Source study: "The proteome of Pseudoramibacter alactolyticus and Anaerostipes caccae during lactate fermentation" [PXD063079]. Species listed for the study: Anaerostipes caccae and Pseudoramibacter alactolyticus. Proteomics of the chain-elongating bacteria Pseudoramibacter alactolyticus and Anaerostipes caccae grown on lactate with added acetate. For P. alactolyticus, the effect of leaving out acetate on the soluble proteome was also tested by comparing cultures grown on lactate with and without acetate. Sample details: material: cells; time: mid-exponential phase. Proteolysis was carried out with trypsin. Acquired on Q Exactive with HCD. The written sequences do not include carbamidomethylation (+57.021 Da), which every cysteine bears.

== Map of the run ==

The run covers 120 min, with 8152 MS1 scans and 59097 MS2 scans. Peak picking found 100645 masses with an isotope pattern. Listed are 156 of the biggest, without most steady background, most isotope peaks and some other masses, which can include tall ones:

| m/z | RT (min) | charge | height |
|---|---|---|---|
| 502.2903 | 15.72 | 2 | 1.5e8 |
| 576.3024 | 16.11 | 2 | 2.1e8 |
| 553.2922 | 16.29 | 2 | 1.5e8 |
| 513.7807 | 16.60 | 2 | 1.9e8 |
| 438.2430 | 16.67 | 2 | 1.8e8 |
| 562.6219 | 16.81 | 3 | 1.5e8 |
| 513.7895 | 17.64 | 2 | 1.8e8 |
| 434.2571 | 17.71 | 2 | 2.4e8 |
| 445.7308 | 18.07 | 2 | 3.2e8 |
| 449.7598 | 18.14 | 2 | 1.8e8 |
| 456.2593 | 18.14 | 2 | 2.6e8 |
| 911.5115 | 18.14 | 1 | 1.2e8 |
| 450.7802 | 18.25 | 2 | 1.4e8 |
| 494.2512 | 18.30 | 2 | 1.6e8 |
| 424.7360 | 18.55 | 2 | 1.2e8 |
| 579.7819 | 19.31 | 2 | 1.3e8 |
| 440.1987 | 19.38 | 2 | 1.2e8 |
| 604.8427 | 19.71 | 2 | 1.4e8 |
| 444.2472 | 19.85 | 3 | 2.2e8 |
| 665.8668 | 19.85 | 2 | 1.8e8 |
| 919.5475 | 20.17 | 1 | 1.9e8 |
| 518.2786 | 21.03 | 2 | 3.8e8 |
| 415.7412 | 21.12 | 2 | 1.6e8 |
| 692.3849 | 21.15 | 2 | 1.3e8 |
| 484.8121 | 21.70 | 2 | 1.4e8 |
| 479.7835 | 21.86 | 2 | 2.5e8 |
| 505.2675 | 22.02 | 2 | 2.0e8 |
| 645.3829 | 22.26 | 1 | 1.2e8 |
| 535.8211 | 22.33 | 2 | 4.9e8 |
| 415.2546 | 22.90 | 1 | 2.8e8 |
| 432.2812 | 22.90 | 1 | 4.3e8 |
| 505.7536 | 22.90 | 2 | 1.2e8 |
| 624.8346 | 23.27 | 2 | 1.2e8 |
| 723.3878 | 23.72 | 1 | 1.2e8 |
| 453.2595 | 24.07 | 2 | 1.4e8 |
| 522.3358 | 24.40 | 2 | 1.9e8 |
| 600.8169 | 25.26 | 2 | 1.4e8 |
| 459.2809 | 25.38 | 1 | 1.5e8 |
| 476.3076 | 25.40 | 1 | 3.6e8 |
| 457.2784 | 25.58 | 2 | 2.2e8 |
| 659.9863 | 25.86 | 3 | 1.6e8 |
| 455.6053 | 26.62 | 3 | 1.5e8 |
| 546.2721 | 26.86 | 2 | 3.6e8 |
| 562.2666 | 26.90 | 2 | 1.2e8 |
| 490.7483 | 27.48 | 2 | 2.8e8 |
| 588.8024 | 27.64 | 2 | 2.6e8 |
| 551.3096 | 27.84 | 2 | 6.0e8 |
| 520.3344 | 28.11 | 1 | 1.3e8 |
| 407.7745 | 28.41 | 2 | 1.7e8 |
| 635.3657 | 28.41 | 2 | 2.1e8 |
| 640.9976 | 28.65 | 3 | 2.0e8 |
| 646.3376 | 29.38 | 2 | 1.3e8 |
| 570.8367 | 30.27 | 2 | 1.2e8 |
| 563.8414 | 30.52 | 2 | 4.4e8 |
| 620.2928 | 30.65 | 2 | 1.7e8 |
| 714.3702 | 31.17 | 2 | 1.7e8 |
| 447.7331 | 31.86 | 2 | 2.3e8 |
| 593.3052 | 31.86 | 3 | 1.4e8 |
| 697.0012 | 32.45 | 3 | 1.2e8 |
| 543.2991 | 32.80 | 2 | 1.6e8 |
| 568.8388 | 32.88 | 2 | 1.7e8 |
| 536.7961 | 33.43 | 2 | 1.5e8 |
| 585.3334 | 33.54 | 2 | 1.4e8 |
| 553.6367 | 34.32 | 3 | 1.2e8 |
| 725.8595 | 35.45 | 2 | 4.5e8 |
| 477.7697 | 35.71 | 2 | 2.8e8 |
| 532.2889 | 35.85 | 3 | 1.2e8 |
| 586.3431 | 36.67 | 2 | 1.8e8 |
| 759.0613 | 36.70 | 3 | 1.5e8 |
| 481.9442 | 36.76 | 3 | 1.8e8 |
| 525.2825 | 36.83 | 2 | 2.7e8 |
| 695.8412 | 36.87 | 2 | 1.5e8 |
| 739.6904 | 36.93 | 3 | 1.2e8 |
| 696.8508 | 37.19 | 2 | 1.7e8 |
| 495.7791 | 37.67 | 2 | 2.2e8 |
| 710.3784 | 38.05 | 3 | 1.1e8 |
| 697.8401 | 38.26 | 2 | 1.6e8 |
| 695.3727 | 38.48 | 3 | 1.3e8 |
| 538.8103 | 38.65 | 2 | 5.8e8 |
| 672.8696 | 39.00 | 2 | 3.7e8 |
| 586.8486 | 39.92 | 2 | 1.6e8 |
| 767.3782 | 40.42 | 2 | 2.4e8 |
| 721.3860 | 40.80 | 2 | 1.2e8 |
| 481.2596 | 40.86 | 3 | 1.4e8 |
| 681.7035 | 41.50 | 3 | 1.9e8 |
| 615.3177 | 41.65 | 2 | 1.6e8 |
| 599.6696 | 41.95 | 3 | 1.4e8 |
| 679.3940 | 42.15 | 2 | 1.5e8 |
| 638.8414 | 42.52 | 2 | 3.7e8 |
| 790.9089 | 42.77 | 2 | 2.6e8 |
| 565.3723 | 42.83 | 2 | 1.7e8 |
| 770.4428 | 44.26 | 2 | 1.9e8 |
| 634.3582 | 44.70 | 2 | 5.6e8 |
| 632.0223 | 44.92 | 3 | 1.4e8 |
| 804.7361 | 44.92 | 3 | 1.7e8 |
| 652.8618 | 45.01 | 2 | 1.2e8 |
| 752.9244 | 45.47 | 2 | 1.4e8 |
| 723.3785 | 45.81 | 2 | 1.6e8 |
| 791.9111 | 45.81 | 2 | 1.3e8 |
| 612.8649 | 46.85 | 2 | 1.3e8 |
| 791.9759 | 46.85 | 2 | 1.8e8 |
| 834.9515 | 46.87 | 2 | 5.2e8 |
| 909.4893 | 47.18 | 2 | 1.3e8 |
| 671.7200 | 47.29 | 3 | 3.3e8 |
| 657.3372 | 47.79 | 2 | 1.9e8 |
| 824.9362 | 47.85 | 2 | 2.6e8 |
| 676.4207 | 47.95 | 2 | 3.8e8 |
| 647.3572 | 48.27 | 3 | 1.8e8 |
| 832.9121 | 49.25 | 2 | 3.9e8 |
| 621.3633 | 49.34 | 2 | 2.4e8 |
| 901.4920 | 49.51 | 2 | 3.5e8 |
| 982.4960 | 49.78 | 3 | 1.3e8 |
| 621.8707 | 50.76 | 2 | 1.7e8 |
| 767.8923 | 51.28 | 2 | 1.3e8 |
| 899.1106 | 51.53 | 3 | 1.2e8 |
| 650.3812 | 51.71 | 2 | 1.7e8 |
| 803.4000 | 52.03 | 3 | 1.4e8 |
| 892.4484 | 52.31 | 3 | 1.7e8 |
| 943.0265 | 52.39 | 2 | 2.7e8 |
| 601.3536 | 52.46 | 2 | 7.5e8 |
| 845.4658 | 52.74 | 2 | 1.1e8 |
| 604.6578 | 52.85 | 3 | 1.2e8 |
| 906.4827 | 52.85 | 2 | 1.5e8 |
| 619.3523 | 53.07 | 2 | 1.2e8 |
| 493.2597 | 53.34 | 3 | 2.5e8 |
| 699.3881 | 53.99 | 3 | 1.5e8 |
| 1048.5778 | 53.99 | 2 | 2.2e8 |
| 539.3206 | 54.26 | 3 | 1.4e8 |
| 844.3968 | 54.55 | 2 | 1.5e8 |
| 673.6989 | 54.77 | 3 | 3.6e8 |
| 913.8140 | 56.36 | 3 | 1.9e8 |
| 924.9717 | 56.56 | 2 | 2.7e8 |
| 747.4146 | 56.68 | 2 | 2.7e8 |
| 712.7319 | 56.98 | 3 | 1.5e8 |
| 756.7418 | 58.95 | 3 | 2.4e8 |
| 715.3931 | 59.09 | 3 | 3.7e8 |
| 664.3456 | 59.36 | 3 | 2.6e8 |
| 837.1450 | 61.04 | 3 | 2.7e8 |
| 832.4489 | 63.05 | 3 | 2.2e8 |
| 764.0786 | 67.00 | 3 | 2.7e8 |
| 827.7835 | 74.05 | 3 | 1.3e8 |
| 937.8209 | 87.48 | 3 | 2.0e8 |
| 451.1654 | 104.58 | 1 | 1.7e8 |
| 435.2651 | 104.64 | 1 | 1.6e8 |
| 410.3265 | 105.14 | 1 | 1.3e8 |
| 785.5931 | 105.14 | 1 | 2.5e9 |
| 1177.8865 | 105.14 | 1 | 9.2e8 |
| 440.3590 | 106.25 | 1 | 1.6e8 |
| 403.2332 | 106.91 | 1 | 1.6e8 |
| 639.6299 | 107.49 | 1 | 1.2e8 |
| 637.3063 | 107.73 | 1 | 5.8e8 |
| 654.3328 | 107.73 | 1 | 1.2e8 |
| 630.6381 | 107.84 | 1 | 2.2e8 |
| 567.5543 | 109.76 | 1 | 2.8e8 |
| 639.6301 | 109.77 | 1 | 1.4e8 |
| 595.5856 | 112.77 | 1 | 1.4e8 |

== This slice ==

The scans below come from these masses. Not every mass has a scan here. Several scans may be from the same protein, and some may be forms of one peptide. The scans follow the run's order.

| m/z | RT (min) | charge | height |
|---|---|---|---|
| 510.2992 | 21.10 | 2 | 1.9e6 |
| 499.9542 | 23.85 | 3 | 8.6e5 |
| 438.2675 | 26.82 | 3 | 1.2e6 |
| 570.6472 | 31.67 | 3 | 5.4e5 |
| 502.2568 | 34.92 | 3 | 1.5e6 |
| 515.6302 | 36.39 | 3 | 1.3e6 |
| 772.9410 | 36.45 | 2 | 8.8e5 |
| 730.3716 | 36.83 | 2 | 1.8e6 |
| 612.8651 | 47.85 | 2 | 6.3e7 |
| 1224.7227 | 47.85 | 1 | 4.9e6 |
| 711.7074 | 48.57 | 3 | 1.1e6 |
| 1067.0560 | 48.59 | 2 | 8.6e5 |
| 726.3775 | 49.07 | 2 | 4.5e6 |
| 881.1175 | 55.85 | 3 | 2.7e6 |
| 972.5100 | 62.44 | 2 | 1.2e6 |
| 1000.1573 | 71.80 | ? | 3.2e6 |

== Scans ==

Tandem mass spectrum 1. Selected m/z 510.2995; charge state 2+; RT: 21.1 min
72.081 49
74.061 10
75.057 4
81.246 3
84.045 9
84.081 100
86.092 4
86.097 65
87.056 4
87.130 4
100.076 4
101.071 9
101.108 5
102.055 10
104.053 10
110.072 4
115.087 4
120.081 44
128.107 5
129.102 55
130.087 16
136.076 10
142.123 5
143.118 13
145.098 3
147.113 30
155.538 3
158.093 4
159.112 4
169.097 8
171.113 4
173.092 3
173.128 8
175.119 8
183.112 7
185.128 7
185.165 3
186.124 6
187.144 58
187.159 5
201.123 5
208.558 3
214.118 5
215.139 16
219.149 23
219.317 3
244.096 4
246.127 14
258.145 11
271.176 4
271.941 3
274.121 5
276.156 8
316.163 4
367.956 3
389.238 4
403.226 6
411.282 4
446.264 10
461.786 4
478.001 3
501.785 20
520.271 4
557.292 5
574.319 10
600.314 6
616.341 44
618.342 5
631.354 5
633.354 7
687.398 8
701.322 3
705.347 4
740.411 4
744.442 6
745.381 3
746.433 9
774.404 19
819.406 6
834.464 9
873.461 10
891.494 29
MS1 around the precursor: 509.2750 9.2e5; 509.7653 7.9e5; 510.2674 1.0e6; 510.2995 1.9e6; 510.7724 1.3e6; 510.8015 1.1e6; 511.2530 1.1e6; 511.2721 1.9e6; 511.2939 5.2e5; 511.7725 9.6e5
Sequences that fit:
  KGFIQGLEK	0.99
Peak identities:
84.045: immonium E-H2O
84.081: immonium K-NH3
86.097: immonium L/I
101.071: immonium Q
101.108: a1
102.055: immonium E
120.081: immonium F
129.102: y1-H2O
130.087: y1-NH3
147.113: y1
169.097: b2-NH3
186.124: b2
258.145: y2-H2O
276.156: y2
316.163: b3-NH3
389.238: y3
446.264: y4
501.785: parent-NH3++
557.292: y5-NH3
574.319: y5
631.354: b6
687.398: y6
744.442: b7
834.464: y7
891.494: y8

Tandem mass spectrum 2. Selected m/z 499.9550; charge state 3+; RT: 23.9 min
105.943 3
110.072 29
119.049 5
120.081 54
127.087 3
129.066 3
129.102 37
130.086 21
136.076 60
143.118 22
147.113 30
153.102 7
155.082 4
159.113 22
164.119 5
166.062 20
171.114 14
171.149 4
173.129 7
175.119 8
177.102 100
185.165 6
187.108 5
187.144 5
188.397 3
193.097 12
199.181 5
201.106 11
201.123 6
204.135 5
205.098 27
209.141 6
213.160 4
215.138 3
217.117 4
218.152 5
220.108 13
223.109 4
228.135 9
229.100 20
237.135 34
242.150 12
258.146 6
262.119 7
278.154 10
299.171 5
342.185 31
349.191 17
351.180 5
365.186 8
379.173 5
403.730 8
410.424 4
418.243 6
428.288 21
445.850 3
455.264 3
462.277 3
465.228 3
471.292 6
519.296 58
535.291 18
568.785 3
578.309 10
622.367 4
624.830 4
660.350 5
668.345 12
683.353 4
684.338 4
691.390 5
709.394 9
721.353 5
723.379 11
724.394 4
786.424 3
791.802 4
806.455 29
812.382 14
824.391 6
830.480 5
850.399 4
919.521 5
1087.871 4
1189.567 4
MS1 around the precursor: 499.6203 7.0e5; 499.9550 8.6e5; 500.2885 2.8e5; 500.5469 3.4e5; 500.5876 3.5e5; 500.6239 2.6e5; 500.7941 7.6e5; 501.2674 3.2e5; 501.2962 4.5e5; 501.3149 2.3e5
Sequences that fit:
  VHPMLIPSGHPLAK selected as M+1	0.99
Peak identities:
110.072: immonium H
129.102: y1-H2O
130.086: y1-NH3
147.113: y1
201.123: y2-NH3
209.141: a2
218.152: y2
237.135: b2
342.185: internal-PML
379.173: internal-PSGH
403.730: y8++
428.288: y4
465.228: b4
535.291: b10++
578.309: b5
622.367: y6
691.390: b6
709.394: y7
806.455: y8
919.521: y9

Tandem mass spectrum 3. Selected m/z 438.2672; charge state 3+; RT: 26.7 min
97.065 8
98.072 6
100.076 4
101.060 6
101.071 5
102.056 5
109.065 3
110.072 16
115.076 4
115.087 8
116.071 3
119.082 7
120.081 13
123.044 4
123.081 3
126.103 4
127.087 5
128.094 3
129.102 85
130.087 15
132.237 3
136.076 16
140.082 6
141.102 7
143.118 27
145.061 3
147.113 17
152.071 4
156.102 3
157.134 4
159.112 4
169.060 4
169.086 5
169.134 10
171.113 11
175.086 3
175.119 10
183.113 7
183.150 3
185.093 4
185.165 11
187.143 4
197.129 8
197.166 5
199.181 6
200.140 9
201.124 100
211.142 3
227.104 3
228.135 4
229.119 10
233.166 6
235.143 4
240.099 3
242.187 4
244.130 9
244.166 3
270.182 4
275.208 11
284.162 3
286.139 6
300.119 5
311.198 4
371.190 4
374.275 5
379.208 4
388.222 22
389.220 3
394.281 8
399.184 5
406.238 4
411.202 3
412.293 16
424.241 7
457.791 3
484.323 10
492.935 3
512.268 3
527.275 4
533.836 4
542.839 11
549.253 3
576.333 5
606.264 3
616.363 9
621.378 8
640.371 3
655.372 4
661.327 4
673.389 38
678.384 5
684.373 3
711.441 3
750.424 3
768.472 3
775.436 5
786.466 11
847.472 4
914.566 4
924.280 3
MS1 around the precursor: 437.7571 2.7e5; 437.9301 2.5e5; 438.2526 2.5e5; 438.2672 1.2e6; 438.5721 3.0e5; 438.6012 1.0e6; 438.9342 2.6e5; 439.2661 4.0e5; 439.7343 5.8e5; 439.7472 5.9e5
Sequences that fit:
  DLGIKLPSDVKK	0.99
Peak identities:
129.102: y1-H2O
130.087: y1-NH3
147.113: y1
201.124: a2
229.119: b2
275.208: y2
286.139: b3
300.119: internal-PSD
374.275: y3
399.184: internal-PSDV
412.293: internal-LGIK
457.791: y8++
533.836: y10-H2O++
542.839: y10++
576.333: y5
655.372: y6-H2O
673.389: y6
768.472: y7-H2O
786.466: y7
914.566: y8

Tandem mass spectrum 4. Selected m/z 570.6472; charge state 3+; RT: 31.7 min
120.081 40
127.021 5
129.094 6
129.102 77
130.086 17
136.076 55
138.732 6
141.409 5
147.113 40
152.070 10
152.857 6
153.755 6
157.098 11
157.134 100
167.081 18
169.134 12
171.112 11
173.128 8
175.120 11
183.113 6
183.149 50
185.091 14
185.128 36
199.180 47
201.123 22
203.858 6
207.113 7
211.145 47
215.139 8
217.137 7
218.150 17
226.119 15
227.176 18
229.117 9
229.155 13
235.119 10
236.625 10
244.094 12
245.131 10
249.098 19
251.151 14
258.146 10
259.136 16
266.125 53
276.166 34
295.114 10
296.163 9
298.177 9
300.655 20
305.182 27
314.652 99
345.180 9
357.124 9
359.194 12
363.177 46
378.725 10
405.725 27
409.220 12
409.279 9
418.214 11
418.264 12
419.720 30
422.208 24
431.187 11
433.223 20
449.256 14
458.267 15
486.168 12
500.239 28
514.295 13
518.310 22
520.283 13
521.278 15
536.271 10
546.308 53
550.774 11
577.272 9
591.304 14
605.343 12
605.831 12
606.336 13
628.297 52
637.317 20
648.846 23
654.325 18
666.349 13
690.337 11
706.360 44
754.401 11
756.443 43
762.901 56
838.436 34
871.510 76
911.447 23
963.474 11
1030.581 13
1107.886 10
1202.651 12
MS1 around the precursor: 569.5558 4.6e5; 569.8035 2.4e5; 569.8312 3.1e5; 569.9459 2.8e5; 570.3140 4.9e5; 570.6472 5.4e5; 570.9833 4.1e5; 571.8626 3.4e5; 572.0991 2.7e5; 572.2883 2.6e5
Sequences that fit:
  ALLDSGLKDNTYISAK selected as M+1	0.99
Peak identities:
129.102: y1-H2O
130.086: y1-NH3
136.076: immonium Y
147.113: y1
157.134: a2
185.128: b2
201.123: y2-NH3
218.150: y2
258.146: internal-SGL
305.182: y3
418.264: y4
520.283: y9++
648.846: y12++
706.360: y13++
762.901: y14++
911.447: y8

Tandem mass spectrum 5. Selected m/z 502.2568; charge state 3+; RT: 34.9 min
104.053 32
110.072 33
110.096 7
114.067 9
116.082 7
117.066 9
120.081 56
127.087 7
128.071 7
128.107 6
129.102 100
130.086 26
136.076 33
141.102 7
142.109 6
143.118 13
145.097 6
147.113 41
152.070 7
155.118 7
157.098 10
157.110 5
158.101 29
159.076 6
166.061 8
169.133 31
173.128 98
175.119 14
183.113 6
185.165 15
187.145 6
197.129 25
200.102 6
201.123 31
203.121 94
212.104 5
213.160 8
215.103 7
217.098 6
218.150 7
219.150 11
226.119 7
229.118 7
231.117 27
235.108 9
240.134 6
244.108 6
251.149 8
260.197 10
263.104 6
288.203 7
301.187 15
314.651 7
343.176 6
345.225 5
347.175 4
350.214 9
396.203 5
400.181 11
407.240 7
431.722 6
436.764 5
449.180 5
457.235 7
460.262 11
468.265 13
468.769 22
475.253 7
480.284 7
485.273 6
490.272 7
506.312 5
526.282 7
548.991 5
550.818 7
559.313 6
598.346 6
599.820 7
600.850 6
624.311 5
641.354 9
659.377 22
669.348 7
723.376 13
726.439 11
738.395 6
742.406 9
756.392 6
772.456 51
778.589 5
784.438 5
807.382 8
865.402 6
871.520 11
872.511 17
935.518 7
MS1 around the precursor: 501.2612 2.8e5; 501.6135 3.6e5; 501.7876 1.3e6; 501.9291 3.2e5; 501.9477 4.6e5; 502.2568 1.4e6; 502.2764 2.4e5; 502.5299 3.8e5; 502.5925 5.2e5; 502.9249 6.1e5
Sequences that fit: no peptide assigned

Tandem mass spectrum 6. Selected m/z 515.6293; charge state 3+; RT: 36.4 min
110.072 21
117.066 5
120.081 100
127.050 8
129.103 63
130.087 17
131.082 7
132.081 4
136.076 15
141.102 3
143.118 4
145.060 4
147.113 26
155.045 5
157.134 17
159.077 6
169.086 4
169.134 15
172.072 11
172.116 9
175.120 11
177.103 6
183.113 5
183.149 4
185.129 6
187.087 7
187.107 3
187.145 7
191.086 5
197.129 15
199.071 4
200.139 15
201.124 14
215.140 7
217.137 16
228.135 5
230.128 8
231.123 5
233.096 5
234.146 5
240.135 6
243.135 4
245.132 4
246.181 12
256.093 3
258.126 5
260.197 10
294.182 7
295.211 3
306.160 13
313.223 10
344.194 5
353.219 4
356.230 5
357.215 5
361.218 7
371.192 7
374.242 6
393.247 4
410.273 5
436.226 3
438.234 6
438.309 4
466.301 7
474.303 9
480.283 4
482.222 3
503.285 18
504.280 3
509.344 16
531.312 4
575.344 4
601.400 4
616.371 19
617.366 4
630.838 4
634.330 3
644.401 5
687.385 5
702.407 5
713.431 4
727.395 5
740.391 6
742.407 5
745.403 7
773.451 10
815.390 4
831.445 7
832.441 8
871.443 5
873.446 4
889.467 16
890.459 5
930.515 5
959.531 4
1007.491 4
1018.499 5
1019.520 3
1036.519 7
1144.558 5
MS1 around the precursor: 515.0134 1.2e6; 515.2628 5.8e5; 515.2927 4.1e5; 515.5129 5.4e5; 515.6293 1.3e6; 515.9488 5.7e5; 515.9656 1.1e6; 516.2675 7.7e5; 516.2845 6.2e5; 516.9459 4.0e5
Sequences that fit:
  AKIPVFGSEIEQVK	0.99
Peak identities:
120.081: immonium F
129.103: y1-H2O
130.087: y1-NH3
147.113: y1
183.113: b2-NH3
197.129: b4-NH3++
200.139: b2
243.135: y4-H2O++
246.181: y2
295.211: b3-H2O
313.223: b3
344.194: internal-PVF
356.230: y3-H2O
357.215: b7++
371.192: internal-IEQ
374.242: y3
393.247: b4-NH3
410.273: b4
436.226: y8-H2O++
438.309: internal-KIPV
503.285: y4
509.344: b5
616.371: y5
713.431: b7
727.395: y6-H2O
745.403: y6
832.441: y7
871.443: y8-H2O
889.467: y8
1019.520: y9-NH3
1036.519: y9

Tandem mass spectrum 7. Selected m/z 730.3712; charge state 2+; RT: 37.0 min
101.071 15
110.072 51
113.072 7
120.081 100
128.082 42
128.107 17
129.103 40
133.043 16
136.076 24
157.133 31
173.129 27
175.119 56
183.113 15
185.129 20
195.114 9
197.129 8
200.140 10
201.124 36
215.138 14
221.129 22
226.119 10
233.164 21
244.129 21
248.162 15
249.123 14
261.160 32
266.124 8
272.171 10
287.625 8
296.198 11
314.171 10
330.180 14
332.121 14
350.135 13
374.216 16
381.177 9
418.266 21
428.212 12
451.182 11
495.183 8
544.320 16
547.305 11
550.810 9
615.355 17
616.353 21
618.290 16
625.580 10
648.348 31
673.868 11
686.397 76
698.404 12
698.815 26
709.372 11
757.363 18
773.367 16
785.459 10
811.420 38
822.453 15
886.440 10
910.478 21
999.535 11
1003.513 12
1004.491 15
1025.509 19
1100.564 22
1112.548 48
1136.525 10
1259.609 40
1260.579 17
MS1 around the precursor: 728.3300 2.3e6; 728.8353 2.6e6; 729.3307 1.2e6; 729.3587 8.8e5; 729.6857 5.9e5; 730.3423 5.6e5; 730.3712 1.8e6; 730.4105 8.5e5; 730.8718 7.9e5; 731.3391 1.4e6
Sequences that fit:
  VTFSDVYTEGITK	0.99
Peak identities:
120.081: immonium F
129.103: y1-H2O
136.076: immonium Y
173.129: a2
183.113: b2-H2O
201.124: b2
248.162: y2
330.180: b3-H2O
332.121: internal-FSD-H2O
350.135: internal-FSD
418.266: y4
451.182: internal-TFSD
547.305: y5
648.348: y6
811.420: y7
910.478: y8
1025.509: y9
1112.548: y10
1259.609: y11

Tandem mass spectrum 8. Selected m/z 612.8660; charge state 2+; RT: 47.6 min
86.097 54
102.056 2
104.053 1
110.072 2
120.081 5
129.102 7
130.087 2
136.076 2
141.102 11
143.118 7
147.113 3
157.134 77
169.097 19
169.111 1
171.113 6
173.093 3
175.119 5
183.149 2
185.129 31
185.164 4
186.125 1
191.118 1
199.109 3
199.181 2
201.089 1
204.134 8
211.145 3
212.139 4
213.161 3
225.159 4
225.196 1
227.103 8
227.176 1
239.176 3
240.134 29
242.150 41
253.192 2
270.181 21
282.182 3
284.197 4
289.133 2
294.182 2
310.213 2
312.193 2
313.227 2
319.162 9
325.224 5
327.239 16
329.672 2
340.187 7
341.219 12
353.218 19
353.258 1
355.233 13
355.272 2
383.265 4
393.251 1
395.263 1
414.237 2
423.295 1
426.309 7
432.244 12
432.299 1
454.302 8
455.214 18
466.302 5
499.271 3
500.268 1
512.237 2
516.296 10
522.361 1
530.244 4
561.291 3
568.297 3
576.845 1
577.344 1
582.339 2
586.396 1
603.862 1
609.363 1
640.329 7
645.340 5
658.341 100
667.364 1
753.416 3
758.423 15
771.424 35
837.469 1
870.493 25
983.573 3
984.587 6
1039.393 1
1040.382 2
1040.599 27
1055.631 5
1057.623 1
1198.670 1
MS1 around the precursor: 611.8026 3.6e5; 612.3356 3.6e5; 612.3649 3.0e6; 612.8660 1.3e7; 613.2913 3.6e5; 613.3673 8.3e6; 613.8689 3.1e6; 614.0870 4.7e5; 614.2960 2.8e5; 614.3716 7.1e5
Sequences that fit:
  LQLVLDPGTIR	0.85
  something else	0.15
Peak identities:
86.097: immonium L/I
175.119: y1
242.150: b2
327.239: a3
329.672: y6++
355.233: b3
454.302: b4
603.862: parent-H2O++
640.329: y6-H2O
658.341: y6
753.416: y7-H2O
771.424: y7
870.493: y8
983.573: y9

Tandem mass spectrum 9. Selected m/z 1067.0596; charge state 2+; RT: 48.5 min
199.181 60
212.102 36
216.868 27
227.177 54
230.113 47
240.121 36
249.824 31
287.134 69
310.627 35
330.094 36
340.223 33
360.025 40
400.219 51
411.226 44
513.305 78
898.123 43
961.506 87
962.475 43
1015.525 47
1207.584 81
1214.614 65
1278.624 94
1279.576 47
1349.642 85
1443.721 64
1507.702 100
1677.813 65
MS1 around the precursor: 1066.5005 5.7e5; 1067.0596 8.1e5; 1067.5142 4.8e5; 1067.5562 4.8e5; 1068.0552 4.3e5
Sequences that fit:
  IITQGISAAADMPM(ox)AADSLIK	0.90
Peak identities:
199.181: a2
212.102: internal-TQ-H2O
227.177: b2
230.113: internal-TQ
287.134: internal-TQG
400.219: internal-ITQG
513.305: b5
961.506: y9
1207.584: y11
1214.614: y12-CH4SO
1278.624: y12
1349.642: y13
1443.721: y15-CH4SO
1507.702: y15
1677.813: y17

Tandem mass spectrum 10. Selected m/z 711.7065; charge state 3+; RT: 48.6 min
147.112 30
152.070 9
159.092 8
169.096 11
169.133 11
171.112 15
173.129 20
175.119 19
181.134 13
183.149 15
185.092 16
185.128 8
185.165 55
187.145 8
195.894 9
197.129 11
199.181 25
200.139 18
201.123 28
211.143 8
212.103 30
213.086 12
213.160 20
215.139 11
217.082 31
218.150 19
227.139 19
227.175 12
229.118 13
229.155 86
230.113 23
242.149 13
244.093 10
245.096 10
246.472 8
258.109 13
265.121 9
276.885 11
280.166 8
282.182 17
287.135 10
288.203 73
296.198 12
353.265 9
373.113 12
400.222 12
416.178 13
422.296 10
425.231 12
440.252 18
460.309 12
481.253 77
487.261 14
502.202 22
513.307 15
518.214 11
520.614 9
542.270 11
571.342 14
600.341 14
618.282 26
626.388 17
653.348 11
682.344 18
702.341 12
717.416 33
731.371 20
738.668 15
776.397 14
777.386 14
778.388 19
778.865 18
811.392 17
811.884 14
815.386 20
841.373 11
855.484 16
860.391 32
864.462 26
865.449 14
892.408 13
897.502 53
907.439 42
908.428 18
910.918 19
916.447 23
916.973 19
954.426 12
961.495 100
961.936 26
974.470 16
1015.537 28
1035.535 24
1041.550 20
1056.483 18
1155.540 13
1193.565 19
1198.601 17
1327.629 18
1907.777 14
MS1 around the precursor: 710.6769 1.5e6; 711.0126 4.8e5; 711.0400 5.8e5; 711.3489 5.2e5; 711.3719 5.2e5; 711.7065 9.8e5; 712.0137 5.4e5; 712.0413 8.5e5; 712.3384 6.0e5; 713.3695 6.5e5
The same neutral mass as scan 9, at another charge and at about the same time. The peaks in common include that scan's b2, b5 and y9.
Sequences that fit:
  IITQGISAAADMPM(ox)AADSLIK	0.99
Peak identities:
147.112: y1
187.145: y3++
199.181: a2
212.103: internal-SAA-H2O
227.175: b2
230.113: internal-SAA
258.109: internal-AAD
287.135: internal-TQG
460.309: y4
481.253: y9++
513.307: b5
626.388: b6
702.341: y14-NH3++
717.416: y7
855.484: b9
864.462: y8
897.502: y9-CH4SO
961.495: y9
1041.550: b11

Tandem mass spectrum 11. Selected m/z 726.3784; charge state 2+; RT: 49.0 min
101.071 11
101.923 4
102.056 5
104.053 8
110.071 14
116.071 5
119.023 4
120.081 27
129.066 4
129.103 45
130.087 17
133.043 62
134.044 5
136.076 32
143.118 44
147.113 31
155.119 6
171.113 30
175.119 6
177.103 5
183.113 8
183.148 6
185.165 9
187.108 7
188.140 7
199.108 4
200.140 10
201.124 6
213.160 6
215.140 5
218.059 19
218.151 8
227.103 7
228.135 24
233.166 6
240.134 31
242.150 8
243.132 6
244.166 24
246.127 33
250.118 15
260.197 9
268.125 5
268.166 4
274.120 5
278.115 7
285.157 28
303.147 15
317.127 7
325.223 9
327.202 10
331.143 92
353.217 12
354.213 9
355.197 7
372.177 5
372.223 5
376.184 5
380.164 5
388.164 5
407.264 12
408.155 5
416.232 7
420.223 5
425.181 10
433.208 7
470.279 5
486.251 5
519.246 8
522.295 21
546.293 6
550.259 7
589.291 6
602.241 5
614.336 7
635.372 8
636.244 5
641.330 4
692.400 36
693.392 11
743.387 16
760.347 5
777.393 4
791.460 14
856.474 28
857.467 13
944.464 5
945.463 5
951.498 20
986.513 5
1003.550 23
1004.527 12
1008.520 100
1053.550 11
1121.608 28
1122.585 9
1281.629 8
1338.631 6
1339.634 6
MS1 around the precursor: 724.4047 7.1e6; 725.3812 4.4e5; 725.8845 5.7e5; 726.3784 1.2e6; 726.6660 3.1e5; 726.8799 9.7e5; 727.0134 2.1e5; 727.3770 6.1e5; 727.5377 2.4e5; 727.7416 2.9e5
Sequences that fit:
  LGCIGCVGIDFIK	0.99
Peak identities:
120.081: immonium F
129.103: y1-H2O
130.087: y1-NH3
133.043: immonium C(cam)
143.118: a2
147.113: y1
171.113: b2
260.197: y2
303.147: a3
317.127: internal-GCV
331.143: b3
376.184: internal-IDF
388.164: internal-GCIG
407.264: y3
433.208: internal-GIDF
522.295: y4
635.372: y5
641.330: y11++
692.400: y6
760.347: b7
791.460: y7
951.498: y8
1008.520: y9
1121.608: y10
1281.629: y11
1338.631: y12
1339.634: y12 isotope

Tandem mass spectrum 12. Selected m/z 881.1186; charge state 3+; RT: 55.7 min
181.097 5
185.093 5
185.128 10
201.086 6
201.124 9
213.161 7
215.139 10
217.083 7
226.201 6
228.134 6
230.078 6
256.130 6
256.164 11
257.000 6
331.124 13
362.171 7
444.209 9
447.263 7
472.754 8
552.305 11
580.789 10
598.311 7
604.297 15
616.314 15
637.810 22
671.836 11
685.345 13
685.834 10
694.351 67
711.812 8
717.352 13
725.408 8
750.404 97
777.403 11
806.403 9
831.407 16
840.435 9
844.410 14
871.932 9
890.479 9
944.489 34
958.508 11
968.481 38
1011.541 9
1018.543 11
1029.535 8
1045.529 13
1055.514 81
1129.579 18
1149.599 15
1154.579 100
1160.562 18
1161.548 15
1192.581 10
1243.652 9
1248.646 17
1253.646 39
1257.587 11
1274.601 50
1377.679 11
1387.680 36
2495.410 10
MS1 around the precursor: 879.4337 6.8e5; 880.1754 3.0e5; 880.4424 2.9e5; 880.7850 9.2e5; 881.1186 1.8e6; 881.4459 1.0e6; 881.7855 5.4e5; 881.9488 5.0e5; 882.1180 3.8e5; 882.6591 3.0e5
Sequences that fit:
  KVDCITNLTDNLVVSSMPTYLEK selected as M+1	0.99
Peak identities:
213.161: internal-LV
215.139: internal-IT
217.083: internal-TD
228.134: internal-NL
230.078: internal-DN
331.124: internal-TDN
362.171: internal-PTY
444.209: internal-NLTD
472.754: b8++
552.305: y4
580.789: b10++
598.311: b5-H2O
604.297: internal-PTYLE
616.314: b5
637.810: b11++
685.345: b12-H2O++
685.834: b12-NH3++
694.351: b12++
717.352: b6
750.404: y6
831.407: b7
871.932: b16-NH3++
944.489: b8
968.481: y8
1045.529: b9
1055.514: y9
1154.579: y10
1160.562: b10
1253.646: y11
1257.587: b11-NH3
1274.601: b11
1387.680: b12

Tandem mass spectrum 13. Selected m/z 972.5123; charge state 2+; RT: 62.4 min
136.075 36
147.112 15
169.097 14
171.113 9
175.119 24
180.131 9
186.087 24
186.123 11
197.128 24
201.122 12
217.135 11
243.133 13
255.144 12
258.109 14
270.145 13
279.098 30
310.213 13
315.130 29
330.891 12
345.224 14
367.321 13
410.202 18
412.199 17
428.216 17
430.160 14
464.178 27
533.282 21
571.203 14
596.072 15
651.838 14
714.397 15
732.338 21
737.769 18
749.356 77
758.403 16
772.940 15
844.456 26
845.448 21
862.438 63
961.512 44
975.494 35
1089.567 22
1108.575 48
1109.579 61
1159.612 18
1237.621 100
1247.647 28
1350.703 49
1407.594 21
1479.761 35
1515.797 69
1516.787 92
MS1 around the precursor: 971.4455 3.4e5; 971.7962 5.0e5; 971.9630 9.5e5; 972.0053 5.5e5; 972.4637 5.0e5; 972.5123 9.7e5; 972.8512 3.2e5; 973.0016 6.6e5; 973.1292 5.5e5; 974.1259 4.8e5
Sequences that fit:
  GAGELPTASAIMGDVIDVAR selected as M+1	0.85
  something else	0.15
Peak identities:
175.119: y1
186.087: b3
258.109: internal-AGE
270.145: internal-PTA
315.130: b4
345.224: y3
410.202: b5-H2O
428.216: b5
758.403: y15++
844.456: y8
975.494: y9
1159.612: y11
1515.797: y15

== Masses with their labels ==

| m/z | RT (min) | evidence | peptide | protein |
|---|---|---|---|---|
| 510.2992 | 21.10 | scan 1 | KGFIQGLEK | ABC transporter substrate binding protein (B0ME60) |
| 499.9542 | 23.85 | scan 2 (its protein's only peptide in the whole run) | VHPMLIPSGHPLAK selected as M+1 | Homoserine dehydrogenase (B0MBS4) (rests on one peptide) |
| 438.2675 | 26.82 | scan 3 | DLGIKLPSDVKK | ABC transporter substrate binding protein (B0ME60) |
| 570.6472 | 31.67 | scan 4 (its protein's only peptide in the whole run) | ALLDSGLKDNTYISAK selected as M+1 | Pyridine nucleotide-disulfide oxidoreductase (B0ME41) (rests on one peptide) |
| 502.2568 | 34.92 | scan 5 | unknown | - |
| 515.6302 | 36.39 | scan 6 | AKIPVFGSEIEQVK | ABC transporter substrate binding protein (B0ME60) |
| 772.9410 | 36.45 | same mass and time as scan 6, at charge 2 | AKIPVFGSEIEQVK | ABC transporter substrate binding protein (B0ME60) |
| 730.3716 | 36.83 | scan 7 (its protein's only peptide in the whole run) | VTFSDVYTEGITK | Homoserine dehydrogenase (B0MBS4) (rests on one peptide) |
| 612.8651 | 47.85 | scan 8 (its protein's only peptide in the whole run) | LQLVLDPGTIR | accD (rests on one peptide) |
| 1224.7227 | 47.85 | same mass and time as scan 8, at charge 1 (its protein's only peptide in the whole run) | LQLVLDPGTIR | accD (rests on one peptide) |
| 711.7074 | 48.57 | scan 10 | IITQGISAAADMPM(ox)AADSLIK | ABC transporter substrate binding protein (B0ME60) |
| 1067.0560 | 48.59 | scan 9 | IITQGISAAADMPM(ox)AADSLIK | ABC transporter substrate binding protein (B0ME60) |
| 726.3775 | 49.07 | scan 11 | LGCIGCVGIDFIK | ABC transporter substrate binding protein (B0ME60) |
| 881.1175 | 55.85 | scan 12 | KVDCITNLTDNLVVSSMPTYLEK selected as M+1 | ABC transporter substrate binding protein (B0ME60) |
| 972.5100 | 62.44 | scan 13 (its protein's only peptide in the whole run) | GAGELPTASAIMGDVIDVAR selected as M+1 | Homoserine dehydrogenase (B0MBS4) (rests on one peptide) |
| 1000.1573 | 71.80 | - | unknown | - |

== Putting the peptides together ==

- Scans 1, 3, 6, 9, 10, 11 and 12: 6 peptides of ABC transporter substrate binding protein (ANACAC_01854, B0ME60, Anaerostipes caccae). These scans cover residues 50-58, 197-240, 244-270 and 311-322 of its 335 residues.
- Scans 2, 7 and 13: 3 peptides of Homoserine dehydrogenase (ANACAC_01095, B0MBS4, Anaerostipes caccae). These scans cover residues 230-242, 275-288 and 312-331 of its 438 residues.